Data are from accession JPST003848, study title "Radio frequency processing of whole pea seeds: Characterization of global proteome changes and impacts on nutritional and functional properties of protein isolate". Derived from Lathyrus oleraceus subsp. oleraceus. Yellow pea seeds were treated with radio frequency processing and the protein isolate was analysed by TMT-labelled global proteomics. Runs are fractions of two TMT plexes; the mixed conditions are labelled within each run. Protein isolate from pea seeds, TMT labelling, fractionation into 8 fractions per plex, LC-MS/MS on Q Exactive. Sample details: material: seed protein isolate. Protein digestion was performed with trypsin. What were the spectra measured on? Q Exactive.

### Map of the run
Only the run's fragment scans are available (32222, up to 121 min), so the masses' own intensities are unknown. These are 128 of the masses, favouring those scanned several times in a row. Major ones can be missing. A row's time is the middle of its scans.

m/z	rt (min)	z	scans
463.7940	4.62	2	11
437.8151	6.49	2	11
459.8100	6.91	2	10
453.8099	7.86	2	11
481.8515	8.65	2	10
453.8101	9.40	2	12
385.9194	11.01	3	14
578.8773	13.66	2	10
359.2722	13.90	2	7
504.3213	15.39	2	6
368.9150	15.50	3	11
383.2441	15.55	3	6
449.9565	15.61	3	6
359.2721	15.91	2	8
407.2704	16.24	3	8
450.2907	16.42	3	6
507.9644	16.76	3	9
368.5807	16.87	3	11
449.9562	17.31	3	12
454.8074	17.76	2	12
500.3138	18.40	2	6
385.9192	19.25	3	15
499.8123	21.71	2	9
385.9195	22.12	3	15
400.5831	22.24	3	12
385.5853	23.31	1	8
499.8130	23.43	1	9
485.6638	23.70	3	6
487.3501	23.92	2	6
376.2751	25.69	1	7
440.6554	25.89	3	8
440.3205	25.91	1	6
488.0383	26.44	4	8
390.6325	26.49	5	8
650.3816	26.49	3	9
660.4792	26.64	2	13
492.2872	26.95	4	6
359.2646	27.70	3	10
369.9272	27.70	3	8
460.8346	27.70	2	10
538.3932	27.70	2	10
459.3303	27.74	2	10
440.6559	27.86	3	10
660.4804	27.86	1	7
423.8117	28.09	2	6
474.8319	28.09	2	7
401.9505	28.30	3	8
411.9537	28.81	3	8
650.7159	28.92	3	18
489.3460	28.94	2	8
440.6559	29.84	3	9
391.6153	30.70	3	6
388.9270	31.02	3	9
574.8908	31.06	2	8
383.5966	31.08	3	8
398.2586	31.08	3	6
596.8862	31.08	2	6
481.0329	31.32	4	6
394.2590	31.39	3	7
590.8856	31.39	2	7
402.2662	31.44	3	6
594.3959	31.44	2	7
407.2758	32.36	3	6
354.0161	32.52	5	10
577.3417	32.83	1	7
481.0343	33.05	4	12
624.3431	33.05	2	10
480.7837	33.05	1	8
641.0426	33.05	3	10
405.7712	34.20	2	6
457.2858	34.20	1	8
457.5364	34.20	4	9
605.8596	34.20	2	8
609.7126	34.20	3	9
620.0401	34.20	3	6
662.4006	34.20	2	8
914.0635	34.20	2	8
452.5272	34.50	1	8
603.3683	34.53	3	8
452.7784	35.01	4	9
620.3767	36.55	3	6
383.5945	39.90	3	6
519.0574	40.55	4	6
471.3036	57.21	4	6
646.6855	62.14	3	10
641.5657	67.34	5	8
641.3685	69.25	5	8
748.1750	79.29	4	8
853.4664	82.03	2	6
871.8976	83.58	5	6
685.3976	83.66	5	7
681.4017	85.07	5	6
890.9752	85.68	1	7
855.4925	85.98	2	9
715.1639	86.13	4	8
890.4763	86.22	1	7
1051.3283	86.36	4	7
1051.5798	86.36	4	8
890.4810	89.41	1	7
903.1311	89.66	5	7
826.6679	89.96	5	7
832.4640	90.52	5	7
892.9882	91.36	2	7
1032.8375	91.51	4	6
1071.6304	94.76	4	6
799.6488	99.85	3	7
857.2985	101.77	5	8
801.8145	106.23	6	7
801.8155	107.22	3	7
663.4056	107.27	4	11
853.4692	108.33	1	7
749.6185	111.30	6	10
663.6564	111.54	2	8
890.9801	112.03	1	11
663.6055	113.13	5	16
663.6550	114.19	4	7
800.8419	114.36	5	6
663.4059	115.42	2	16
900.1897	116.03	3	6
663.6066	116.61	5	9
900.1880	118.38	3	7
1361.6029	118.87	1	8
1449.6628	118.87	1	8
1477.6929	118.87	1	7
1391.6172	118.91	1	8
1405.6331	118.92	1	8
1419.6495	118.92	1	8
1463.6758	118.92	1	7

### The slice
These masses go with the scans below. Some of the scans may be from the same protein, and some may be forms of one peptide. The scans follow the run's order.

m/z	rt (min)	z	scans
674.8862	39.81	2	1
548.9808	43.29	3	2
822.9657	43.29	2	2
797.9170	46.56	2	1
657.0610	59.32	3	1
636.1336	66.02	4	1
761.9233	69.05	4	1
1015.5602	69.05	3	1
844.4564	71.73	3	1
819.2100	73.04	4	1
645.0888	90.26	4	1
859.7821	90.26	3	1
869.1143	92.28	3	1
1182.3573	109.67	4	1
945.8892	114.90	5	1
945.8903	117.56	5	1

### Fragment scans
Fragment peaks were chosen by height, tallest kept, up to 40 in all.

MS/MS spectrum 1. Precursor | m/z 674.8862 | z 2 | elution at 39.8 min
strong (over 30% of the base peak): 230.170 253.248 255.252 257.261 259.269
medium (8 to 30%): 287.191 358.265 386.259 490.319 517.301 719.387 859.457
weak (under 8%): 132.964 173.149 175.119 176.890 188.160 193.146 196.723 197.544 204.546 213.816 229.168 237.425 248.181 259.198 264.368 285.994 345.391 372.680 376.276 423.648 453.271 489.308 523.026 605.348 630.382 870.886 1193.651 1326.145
Fragment assignments: 230.170 [intact tag]; 259.198 [a1+]; 287.191 [b1+]; 358.265 [a2+]; 376.276 [y1+]; 386.259 [b2+]; 489.308 [a3+]; 490.319 [y2+]; 517.301 [b3+]; 605.348 [y3+]; 630.382 [b4+]; 719.387 [y4+]; 859.457 [b6+]
Proposed sequence: (tmt)-GVMLNDNK(tmt)
P(correct): 50%
Alternatives: (tmt)-GVMINDNK(tmt), 50%
Protein: Alcohol dehydrogenase 1 (KIW84_052486, A0A9D5AHH6)

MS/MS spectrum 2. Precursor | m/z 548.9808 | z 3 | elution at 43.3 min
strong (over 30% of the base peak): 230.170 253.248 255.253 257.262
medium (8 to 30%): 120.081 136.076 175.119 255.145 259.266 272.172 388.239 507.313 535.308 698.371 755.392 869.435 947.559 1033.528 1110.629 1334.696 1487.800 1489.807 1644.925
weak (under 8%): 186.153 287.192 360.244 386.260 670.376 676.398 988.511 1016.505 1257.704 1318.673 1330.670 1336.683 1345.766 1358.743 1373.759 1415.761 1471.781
Fragment assignments: 120.081 [immonium F]; 136.076 [immonium Y]; 175.119 [y1+]; 230.170 [intact tag]; 255.145 [y2-NH3+]; 272.172 [y2+]; 287.192 [b1+]; 360.244 [a2+]; 388.239 [b2+]; 507.313 [a3+]; 535.308 [b3+]; 670.376 [a4+]; 676.398 [internal GNFK(tmt)]; 698.371 [b4+]; 755.392 [b5+]; 869.435 [b6+]; 947.559 [y6+]; 988.511 [a7+]; 1016.505 [b7+]; 1110.629 [y7+]; 1257.704 [y8+]; 1345.766 [a8+]; 1358.743 [y9+]; 1373.759 [b8+]; 1644.925 [p+]
Proposed sequence: (tmt)-GTFYGNFK(tmt)PR
P(correct): 99%
Alternatives: none in contention
Protein: Alcohol dehydrogenase 1 (KIW84_052486, A0A9D5AHH6)

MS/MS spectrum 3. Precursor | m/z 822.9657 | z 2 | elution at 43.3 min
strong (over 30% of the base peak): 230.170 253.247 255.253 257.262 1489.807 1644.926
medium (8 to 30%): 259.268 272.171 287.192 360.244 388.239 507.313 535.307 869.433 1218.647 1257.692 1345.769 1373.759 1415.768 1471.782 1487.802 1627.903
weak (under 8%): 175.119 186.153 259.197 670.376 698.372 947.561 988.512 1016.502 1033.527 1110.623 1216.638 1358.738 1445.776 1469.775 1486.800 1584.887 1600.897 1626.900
The same neutral mass as scan 2, at another charge and at about the same time. Shared peaks include scan 2's b7+, b8+, y1+, y2+, y6+, y7+, y8+ and y9+.
Fragment assignments: 175.119 [y1+]; 230.170 [intact tag]; 259.197 [a1+]; 272.171 [y2+]; 287.192 [b1+]; 360.244 [a2+]; 388.239 [b2+]; 507.313 [a3+]; 535.307 [b3+]; 670.376 [a4+]; 698.372 [b4+]; 869.433 [b6+]; 947.561 [y6+]; 988.512 [a7+]; 1016.502 [b7+]; 1110.623 [y7+]; 1257.692 [y8+]; 1345.769 [a8+]; 1358.738 [y9+]; 1373.759 [b8+]; 1644.926 [p+]
Proposed sequence: (tmt)-GTFYGNFK(tmt)PR
P(correct): 99%
Alternatives: none in contention
Protein: Alcohol dehydrogenase 1 (KIW84_052486, A0A9D5AHH6)

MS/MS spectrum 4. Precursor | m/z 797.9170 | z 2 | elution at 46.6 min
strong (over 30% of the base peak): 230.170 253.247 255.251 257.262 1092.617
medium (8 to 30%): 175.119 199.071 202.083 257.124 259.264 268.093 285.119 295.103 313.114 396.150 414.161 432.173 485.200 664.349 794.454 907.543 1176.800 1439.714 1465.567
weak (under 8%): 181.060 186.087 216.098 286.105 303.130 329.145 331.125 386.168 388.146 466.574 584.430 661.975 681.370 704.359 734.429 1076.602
Fragment assignments: 175.119 [y1+]; 199.071 [b2-H2O+]; 230.170 [intact tag]; 257.124 [internal AGQ]; 303.130 [a3+]; 313.114 [b3-H2O+]; 331.125 [b3+]; 414.161 [b4-H2O+]; 432.173 [b4+]; 485.200 [b5-H2O+]; 584.430 [internal IIK[+229.1629]]; 664.349 [y3-NH3+]; 681.370 [y3+]; 794.454 [y4+]; 907.543 [y5+]; 1092.617 [y7+]
Proposed sequence: [+42.0106]-SSNTAGQIIK[+229.1629]C[+45.9877]R
P(correct): 90%
Alternatives: none in contention
Protein: Alcohol dehydrogenase 1 (KIW84_052486, A0A9D5AHH6)

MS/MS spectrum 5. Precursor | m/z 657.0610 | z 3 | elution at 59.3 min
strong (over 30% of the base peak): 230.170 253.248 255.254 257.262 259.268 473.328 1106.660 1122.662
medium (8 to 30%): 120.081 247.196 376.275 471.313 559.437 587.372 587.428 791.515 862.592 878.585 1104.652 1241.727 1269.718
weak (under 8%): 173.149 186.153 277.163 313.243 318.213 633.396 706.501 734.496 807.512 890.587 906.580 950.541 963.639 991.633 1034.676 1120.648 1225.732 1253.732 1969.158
Fragment assignments: none made
Proposed sequence: unassigned

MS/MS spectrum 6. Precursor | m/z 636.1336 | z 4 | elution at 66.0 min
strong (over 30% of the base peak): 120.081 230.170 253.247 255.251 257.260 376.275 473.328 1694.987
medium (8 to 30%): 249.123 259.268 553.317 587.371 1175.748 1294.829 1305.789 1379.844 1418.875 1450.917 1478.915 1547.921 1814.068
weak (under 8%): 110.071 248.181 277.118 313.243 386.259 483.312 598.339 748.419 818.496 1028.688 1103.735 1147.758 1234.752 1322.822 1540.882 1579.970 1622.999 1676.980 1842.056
Fragment assignments: 120.081 [immonium F]; 230.170 [intact tag]; 249.123 [a2+]; 277.118 [b2+]; 376.275 [y1+]; 473.328 [y2+]; 587.371 [y3+]; 818.496 [b5+]; 1147.758 [a6+]; 1175.748 [b6+]; 1294.829 [a7+]; 1305.789 [b7-NH3+]; 1322.822 [b7+]; 1379.844 [b8+]; 1450.917 [a9+]; 1478.915 [b9+]; 1579.970 [b10+]; 1676.980 [b11-H2O+]; 1694.987 [b11+]; 1814.068 [a12+]; 1842.056 [b12+]
Proposed sequence: FELAK(tmt)K(tmt)FGVTDFINPK(tmt)
P(correct): 99%
Alternatives: none in contention
Protein: Alcohol dehydrogenase 1 (KIW84_052486, A0A9D5AHH6)

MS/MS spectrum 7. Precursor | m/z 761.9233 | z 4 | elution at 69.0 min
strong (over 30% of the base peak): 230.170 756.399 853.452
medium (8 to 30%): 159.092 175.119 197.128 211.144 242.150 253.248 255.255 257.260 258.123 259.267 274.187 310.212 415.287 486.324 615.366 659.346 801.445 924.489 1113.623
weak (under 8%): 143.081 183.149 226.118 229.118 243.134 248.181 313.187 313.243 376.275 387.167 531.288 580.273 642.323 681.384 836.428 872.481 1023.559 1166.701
Fragment assignments: 143.081 [b2+]; 159.092 [immonium W]; 175.119 [y1+]; 183.149 [internal PL-CO]; 211.144 [internal PL]; 226.118 [internal PQ]; 229.118 [internal EV]; 230.170 [intact tag]; 242.150 [b3+]; 243.134 [internal IE]; 258.123 [internal AW]; 274.187 [y2+]; 310.212 [internal PLV]; 313.187 [b4+]; 387.167 [internal AWE]; 415.287 [internal GK(tmt)]; 486.324 [internal AGK(tmt)]; 531.288 [y5+]; 580.273 [internal PPQAGE]; 615.366 [internal EAGK(tmt)]; 642.323 [y6-NH3+]; 659.346 [y6+]; 681.384 [internal PLVIEE]; 756.399 [y7+]; 836.428 [y8-NH3+]; 853.452 [y8+]; 924.489 [y9+]; 1023.559 [y10+]; 1113.623 [b9+]
Proposed sequence: AAVAWEAGK(tmt)PLVIEEVEVAPPQAGEVR
P(correct): 90%
Alternatives: none in contention
Protein: Alcohol dehydrogenase 1 (KIW84_052486, A0A9D5AHH6)

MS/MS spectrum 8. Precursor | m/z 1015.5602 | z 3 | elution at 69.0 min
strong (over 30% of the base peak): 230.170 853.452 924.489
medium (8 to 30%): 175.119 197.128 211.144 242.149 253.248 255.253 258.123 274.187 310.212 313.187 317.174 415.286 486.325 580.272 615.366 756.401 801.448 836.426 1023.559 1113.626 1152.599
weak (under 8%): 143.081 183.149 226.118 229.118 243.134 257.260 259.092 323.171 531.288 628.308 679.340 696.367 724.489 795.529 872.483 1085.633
The same neutral mass as scan 7, at another charge and at about the same time. Shared peaks include scan 7's b9+, y1+, y2+, y5+, y7+, y8+, y9+ and y10+.
Fragment assignments: 143.081 [b2+]; 175.119 [y1+]; 183.149 [internal PL-CO]; 211.144 [internal PL]; 226.118 [internal PQ]; 229.118 [internal EV]; 230.170 [intact tag]; 242.149 [b3+]; 243.134 [internal IE]; 258.123 [internal AW]; 259.092 [internal EE]; 274.187 [y2+]; 310.212 [internal PLV]; 313.187 [b4+]; 323.171 [internal PPQ]; 415.286 [internal GK(tmt)]; 486.325 [internal AGK(tmt)]; 531.288 [y5+]; 580.272 [internal PPQAGE]; 615.366 [internal EAGK(tmt)]; 628.308 [b6+]; 756.401 [y7+]; 836.426 [y8-NH3+]; 853.452 [y8+]; 924.489 [y9+]; 1023.559 [y10+]; 1085.633 [a9+]; 1113.626 [b9+]; 1152.599 [y11+]
Proposed sequence: AAVAWEAGK(tmt)PLVIEEVEVAPPQAGEVR
P(correct): 99%
Alternatives: none in contention
Protein: Alcohol dehydrogenase 1 (KIW84_052486, A0A9D5AHH6)

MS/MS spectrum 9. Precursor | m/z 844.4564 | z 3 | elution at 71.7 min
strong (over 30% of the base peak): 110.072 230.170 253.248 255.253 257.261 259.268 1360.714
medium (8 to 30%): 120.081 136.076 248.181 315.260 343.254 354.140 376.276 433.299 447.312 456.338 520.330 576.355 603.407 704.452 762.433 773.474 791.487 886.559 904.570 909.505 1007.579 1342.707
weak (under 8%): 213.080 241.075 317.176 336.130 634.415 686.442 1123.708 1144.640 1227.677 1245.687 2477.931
Fragment assignments: 110.072 [immonium H]; 120.081 [immonium F]; 136.076 [immonium Y]; 213.080 [internal CH-CO]; 230.170 [intact tag]; 241.075 [internal CH]; 315.260 [a1+]; 336.130 [internal HTD-H2O]; 343.254 [b1+]; 354.140 [internal HTD]; 376.276 [y1+]; 447.312 [y2+]; 456.338 [b2+]; 576.355 [y3+]; 603.407 [b3+]; 686.442 [b4-H2O+]; 704.452 [b4+]; 762.433 [y4+]; 773.474 [b5-H2O+]; 791.487 [b5+]; 886.559 [b6-H2O+]; 904.570 [b6+]; 909.505 [y5+]; 1007.579 [b7+]; 1144.640 [b8+]; 1227.677 [b9-H2O+]; 1245.687 [b9+]; 1342.707 [b10-H2O+]; 1360.714 [b10+]
Proposed sequence: [+229.1629]-ILFTSLCHTDVYFWEAK[+229.1629]
P(correct): 90%
Alternatives: none in contention
Protein: Alcohol dehydrogenase 1 (KIW84_052486, A0A9D5AHH6)

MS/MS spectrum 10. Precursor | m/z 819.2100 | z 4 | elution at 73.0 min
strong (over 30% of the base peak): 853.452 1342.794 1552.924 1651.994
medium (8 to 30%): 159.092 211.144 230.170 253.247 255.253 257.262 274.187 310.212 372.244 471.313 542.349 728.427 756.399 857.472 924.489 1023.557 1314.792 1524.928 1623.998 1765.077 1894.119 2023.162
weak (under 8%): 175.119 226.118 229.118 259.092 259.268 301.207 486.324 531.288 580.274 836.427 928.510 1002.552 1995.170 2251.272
Compared with scan 7, the neutral mass is about 229.15 Da heavier. Recurring here: scan 7's y1+, y2+, y5+, y7+, y8+, y9+ and y10+. Moved by the same mass: scan 7's b9+ to 1342.794.
Fragment assignments: 159.092 [immonium W]; 175.119 [y1+]; 211.144 [internal PL]; 226.118 [internal PQ]; 229.118 [internal EV]; 230.170 [intact tag]; 259.092 [internal EE]; 274.187 [y2+]; 301.207 [b1+]; 310.212 [internal PLV]; 372.244 [b2+]; 471.313 [b3+]; 486.324 [internal AGK(tmt)]; 531.288 [y5+]; 542.349 [b4+]; 580.274 [internal PPQAGE]; 728.427 [b5+]; 756.399 [y7+]; 836.427 [y8-NH3+]; 853.452 [y8+]; 857.472 [b6+]; 924.489 [y9+]; 928.510 [b7+]; 1023.557 [y10+]; 1314.792 [a9+]; 1342.794 [b9+]; 1524.928 [a11+]; 1552.924 [b11+]; 1623.998 [a12+]; 1651.994 [b12+]; 1765.077 [b13+]; 1894.119 [b14+]; 1995.170 [a15+]; 2023.162 [b15+]; 2251.272 [b17+]
Proposed sequence: (tmt)-AAVAWEAGK(tmt)PLVIEEVEVAPPQAGEVR
P(correct): 99%
Alternatives: none in contention
Protein: Alcohol dehydrogenase 1 (KIW84_052486, A0A9D5AHH6)

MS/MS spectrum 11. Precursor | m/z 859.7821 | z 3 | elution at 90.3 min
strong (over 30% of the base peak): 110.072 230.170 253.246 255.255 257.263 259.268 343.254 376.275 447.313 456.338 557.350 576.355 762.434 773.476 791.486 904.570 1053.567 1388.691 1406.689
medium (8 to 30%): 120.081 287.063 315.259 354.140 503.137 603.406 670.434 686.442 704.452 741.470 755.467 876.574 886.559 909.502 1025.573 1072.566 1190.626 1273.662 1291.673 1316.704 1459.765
Relative to scan 9, the neutral mass is about 45.98 Da heavier. Recurring here: that scan's b4+, b5+, b6+, y1+, y2+, y3+, y4+ and y5+. Moved by the same mass: that scan's b7+ to 1053.567, b8+ to 1190.626, b9+ to 1291.673, b10+ to 1406.689.
Fragment assignments: 110.072 [immonium H]; 120.081 [immonium F]; 230.170 [intact tag]; 287.063 [internal C[+45.9877]H]; 315.259 [a1+]; 343.254 [b1+]; 354.140 [internal HTD]; 376.275 [y1+]; 447.313 [y2+]; 456.338 [b2+]; 503.137 [internal C[+45.9877]HTD]; 576.355 [y3+]; 603.406 [b3+]; 686.442 [b4-H2O+]; 704.452 [b4+]; 762.434 [y4+]; 773.476 [b5-H2O+]; 791.486 [b5+]; 876.574 [a6+]; 886.559 [b6-H2O+]; 904.570 [b6+]; 909.502 [y5+]; 1025.573 [a7+]; 1053.567 [b7+]; 1072.566 [y6+]; 1190.626 [b8+]; 1273.662 [b9-H2O+]; 1291.673 [b9+]; 1388.691 [b10-H2O+]; 1406.689 [b10+]
Proposed sequence: [+229.1629]-ILFTSLC[+45.9877]HTDVYFWEAK[+229.1629]
P(correct): 90%
Alternatives: none in contention
Protein: Alcohol dehydrogenase 1 (KIW84_052486, A0A9D5AHH6)

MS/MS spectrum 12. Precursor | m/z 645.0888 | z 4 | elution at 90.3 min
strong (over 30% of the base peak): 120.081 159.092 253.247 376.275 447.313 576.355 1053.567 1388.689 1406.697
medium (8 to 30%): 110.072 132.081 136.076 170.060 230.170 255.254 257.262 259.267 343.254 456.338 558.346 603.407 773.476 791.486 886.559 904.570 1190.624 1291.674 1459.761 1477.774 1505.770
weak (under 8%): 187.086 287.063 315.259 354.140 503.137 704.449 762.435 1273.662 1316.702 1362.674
Same neutral mass as scan 11, in a different charge state and at about the same time. Shared peaks include that scan's b7+, b8+, b9+, b10+, y1+, y2+, y3+ and y4+.
Fragment assignments: 110.072 [immonium H]; 120.081 [immonium F]; 136.076 [immonium Y]; 159.092 [immonium W]; 230.170 [intact tag]; 287.063 [internal C[+45.9877]H]; 315.259 [a1+]; 343.254 [b1+]; 354.140 [internal HTD]; 376.275 [y1+]; 447.313 [y2+]; 456.338 [b2+]; 503.137 [internal C[+45.9877]HTD]; 558.346 [y3-H2O+]; 576.355 [y3+]; 603.407 [b3+]; 704.449 [b4+]; 762.435 [y4+]; 773.476 [b5-H2O+]; 791.486 [b5+]; 886.559 [b6-H2O+]; 904.570 [b6+]; 1053.567 [b7+]; 1190.624 [b8+]; 1273.662 [b9-H2O+]; 1291.674 [b9+]; 1388.689 [b10-H2O+]; 1406.697 [b10+]; 1477.774 [a11+]; 1505.770 [b11+]
Proposed sequence: [+229.1629]-ILFTSLC[+45.9877]HTDVYFWEAK[+229.1629]
P(correct): 90%
Alternatives: none in contention
Protein: Alcohol dehydrogenase 1 (KIW84_052486, A0A9D5AHH6)

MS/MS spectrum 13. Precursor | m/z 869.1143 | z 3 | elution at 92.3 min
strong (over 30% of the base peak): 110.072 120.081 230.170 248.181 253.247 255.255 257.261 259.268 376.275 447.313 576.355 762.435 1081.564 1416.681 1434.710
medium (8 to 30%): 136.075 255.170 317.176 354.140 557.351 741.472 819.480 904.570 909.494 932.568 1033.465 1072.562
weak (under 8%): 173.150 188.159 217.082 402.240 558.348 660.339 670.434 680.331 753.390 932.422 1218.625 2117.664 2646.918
Fragment assignments: 110.072 [immonium H]; 120.081 [immonium F]; 136.075 [immonium Y]; 217.082 [internal TS[+27.9949]]; 230.170 [intact tag]; 354.140 [internal HTD]; 376.275 [y1+]; 447.313 [y2+]; 558.348 [y3-H2O+]; 576.355 [y3+]; 660.339 [b9++]; 762.435 [y4+]; 819.480 [b5+]; 904.570 [a6+]; 909.494 [y5+]; 932.568 [b6+]; 1072.562 [y6+]; 1081.564 [b7+]; 1218.625 [b8+]; 1416.681 [b10-H2O+]; 1434.710 [b10+]
Proposed sequence: [+229.1629]-ILFTS[+27.9949]LC[+45.9877]HTDVYFWEAK[+229.1629]
P(correct): 25%
Alternatives: [+229.1629]-ILFT[+27.9949]SLC[+45.9877]HTDVYFWEAK[+229.1629], 15%
Protein: Alcohol dehydrogenase 1 (KIW84_052486, A0A9D5AHH6), if the peptide is right

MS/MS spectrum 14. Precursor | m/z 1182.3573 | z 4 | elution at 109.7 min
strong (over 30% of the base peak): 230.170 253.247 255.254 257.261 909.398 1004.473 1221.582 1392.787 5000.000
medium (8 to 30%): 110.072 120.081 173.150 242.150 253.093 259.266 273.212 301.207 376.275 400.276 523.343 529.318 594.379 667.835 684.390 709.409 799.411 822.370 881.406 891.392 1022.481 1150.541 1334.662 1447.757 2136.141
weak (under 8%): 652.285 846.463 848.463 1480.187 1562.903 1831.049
Fragment assignments: 110.072 [immonium H]; 120.081 [immonium F]; 230.170 [intact tag]; 242.150 [internal IQ]; 253.093 [internal HD]; 273.212 [a1+]; 301.207 [b1+]; 376.275 [y1+]; 400.276 [b2+]; 523.343 [y2+]; 529.318 [b3+]; 594.379 [y3+]; 684.390 [internal PNK[+229.1629]D]; 709.409 [y4+]; 799.411 [internal PNK[+229.1629]DD]; 822.370 [b6+]; 881.406 [a7+]; 891.392 [b7-H2O+]; 909.398 [b7+]; 1004.473 [b8-H2O+]; 1022.481 [b8+]; 1150.541 [b9+]; 1221.582 [b10+]; 1334.662 [b11+]; 1392.787 [y8+]; 1447.757 [b12+]; 1562.903 [y10+]
Proposed sequence: [+229.1629]-AVEC[+45.9877]SGSIQAIISAFEC[+45.9877]VHDGWGVAVLVGIPNK[+229.1629]DDAFK[+229.1629] isolated at M+1
P(correct): 90%
Alternatives: none in contention
Protein: Alcohol dehydrogenase 1 (KIW84_052486, A0A9D5AHH6)

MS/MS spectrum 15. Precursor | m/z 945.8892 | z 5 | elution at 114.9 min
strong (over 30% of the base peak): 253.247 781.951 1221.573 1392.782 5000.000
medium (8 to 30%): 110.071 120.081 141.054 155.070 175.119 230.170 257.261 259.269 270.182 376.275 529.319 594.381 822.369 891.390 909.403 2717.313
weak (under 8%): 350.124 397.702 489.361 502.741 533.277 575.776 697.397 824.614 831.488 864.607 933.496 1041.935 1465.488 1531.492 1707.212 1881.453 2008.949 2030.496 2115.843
Fragment assignments: 110.071 [immonium H]; 120.081 [immonium F]; 230.170 [intact tag]; 270.182 [internal VAV]; 376.275 [y1+]; 529.319 [b3+]; 594.381 [y3+]; 781.951 [y10++]; 822.369 [b6+]; 831.488 [y11++]; 891.390 [b7-H2O+]; 909.403 [b7+]; 1221.573 [b10+]; 1392.782 [y8+]
Proposed sequence: [+229.1629]-AVEC[+45.9877]SGSIQAIISAFEC[+45.9877]VHDGWGVAVLVGIPNK[+229.1629]DDAFK[+229.1629]
P(correct): 60%
Alternatives: none in contention
Protein: Alcohol dehydrogenase 1 (KIW84_052486, A0A9D5AHH6), if the peptide is right

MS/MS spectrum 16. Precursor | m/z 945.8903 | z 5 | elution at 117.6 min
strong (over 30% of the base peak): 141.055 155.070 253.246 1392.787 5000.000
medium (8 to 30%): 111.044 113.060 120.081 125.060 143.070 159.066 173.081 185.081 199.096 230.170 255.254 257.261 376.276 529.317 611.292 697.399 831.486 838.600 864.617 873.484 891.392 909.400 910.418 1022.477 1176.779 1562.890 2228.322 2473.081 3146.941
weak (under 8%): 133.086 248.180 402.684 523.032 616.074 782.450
Fragment assignments: 120.081 [immonium F]; 230.170 [intact tag]; 376.276 [y1+]; 529.317 [b3+]; 831.486 [y11++]; 891.392 [b7-H2O+]; 909.400 [b7+]; 1022.477 [b8+]; 1392.787 [y8+]; 1562.890 [y10+]
Proposed sequence: [+229.1629]-AVEC[+45.9877]SGSIQAIISAFEC[+45.9877]VHDGWGVAVLVGIPNK[+229.1629]DDAFK[+229.1629]
P(correct): 60%
Alternatives: none in contention
Protein: Alcohol dehydrogenase 1 (KIW84_052486, A0A9D5AHH6), if the peptide is right

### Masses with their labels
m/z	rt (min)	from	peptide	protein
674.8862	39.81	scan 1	(tmt)-GVMLNDNK(tmt) (I or L uncertain)	Alcohol dehydrogenase 1 (A0A9D5AHH6)
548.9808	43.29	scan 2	(tmt)-GTFYGNFK(tmt)PR	Alcohol dehydrogenase 1 (A0A9D5AHH6)
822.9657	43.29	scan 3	(tmt)-GTFYGNFK(tmt)PR	Alcohol dehydrogenase 1 (A0A9D5AHH6)
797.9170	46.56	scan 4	[+42.0106]-SSNTAGQIIK[+229.1629]C[+45.9877]R	Alcohol dehydrogenase 1 (A0A9D5AHH6)
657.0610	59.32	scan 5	unassigned	-
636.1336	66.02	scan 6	FELAK(tmt)K(tmt)FGVTDFINPK(tmt)	Alcohol dehydrogenase 1 (A0A9D5AHH6)
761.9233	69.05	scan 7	AAVAWEAGK(tmt)PLVIEEVEVAPPQAGEVR	Alcohol dehydrogenase 1 (A0A9D5AHH6)
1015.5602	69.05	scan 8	AAVAWEAGK(tmt)PLVIEEVEVAPPQAGEVR	Alcohol dehydrogenase 1 (A0A9D5AHH6)
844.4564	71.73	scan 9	[+229.1629]-ILFTSLCHTDVYFWEAK[+229.1629]	Alcohol dehydrogenase 1 (A0A9D5AHH6)
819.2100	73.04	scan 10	(tmt)-AAVAWEAGK(tmt)PLVIEEVEVAPPQAGEVR	Alcohol dehydrogenase 1 (A0A9D5AHH6)
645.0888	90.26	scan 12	[+229.1629]-ILFTSLC[+45.9877]HTDVYFWEAK[+229.1629]	Alcohol dehydrogenase 1 (A0A9D5AHH6)
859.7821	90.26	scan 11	[+229.1629]-ILFTSLC[+45.9877]HTDVYFWEAK[+229.1629]	Alcohol dehydrogenase 1 (A0A9D5AHH6)
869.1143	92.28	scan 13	[+229.1629]-ILFTS[+27.9949]LC[+45.9877]HTDVYFWEAK[+229.1629] (only a guess)	Alcohol dehydrogenase 1 (A0A9D5AHH6), if the peptide is right
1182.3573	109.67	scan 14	[+229.1629]-AVEC[+45.9877]SGSIQAIISAFEC[+45.9877]VHDGWGVAVLVGIPNK[+229.1629]DDAFK[+229.1629] isolated at M+1	Alcohol dehydrogenase 1 (A0A9D5AHH6)
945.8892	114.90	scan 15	[+229.1629]-AVEC[+45.9877]SGSIQAIISAFEC[+45.9877]VHDGWGVAVLVGIPNK[+229.1629]DDAFK[+229.1629] (uncertain)	Alcohol dehydrogenase 1 (A0A9D5AHH6), if the peptide is right
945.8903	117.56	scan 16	[+229.1629]-AVEC[+45.9877]SGSIQAIISAFEC[+45.9877]VHDGWGVAVLVGIPNK[+229.1629]DDAFK[+229.1629] (uncertain)	Alcohol dehydrogenase 1 (A0A9D5AHH6), if the peptide is right

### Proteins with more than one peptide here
- Scans 1, 2, 3, 4, 6, 7, 8, 9, 10, 11, 12 and 14: 7 peptides of Alcohol dehydrogenase 1 (KIW84_052486, A0A9D5AHH6). These scans cover residues 2-40, 43-59, 125-132, 234-249, 270-307 and 321-330 of its 381 residues. Scans 13, 15 and 16 may belong here too.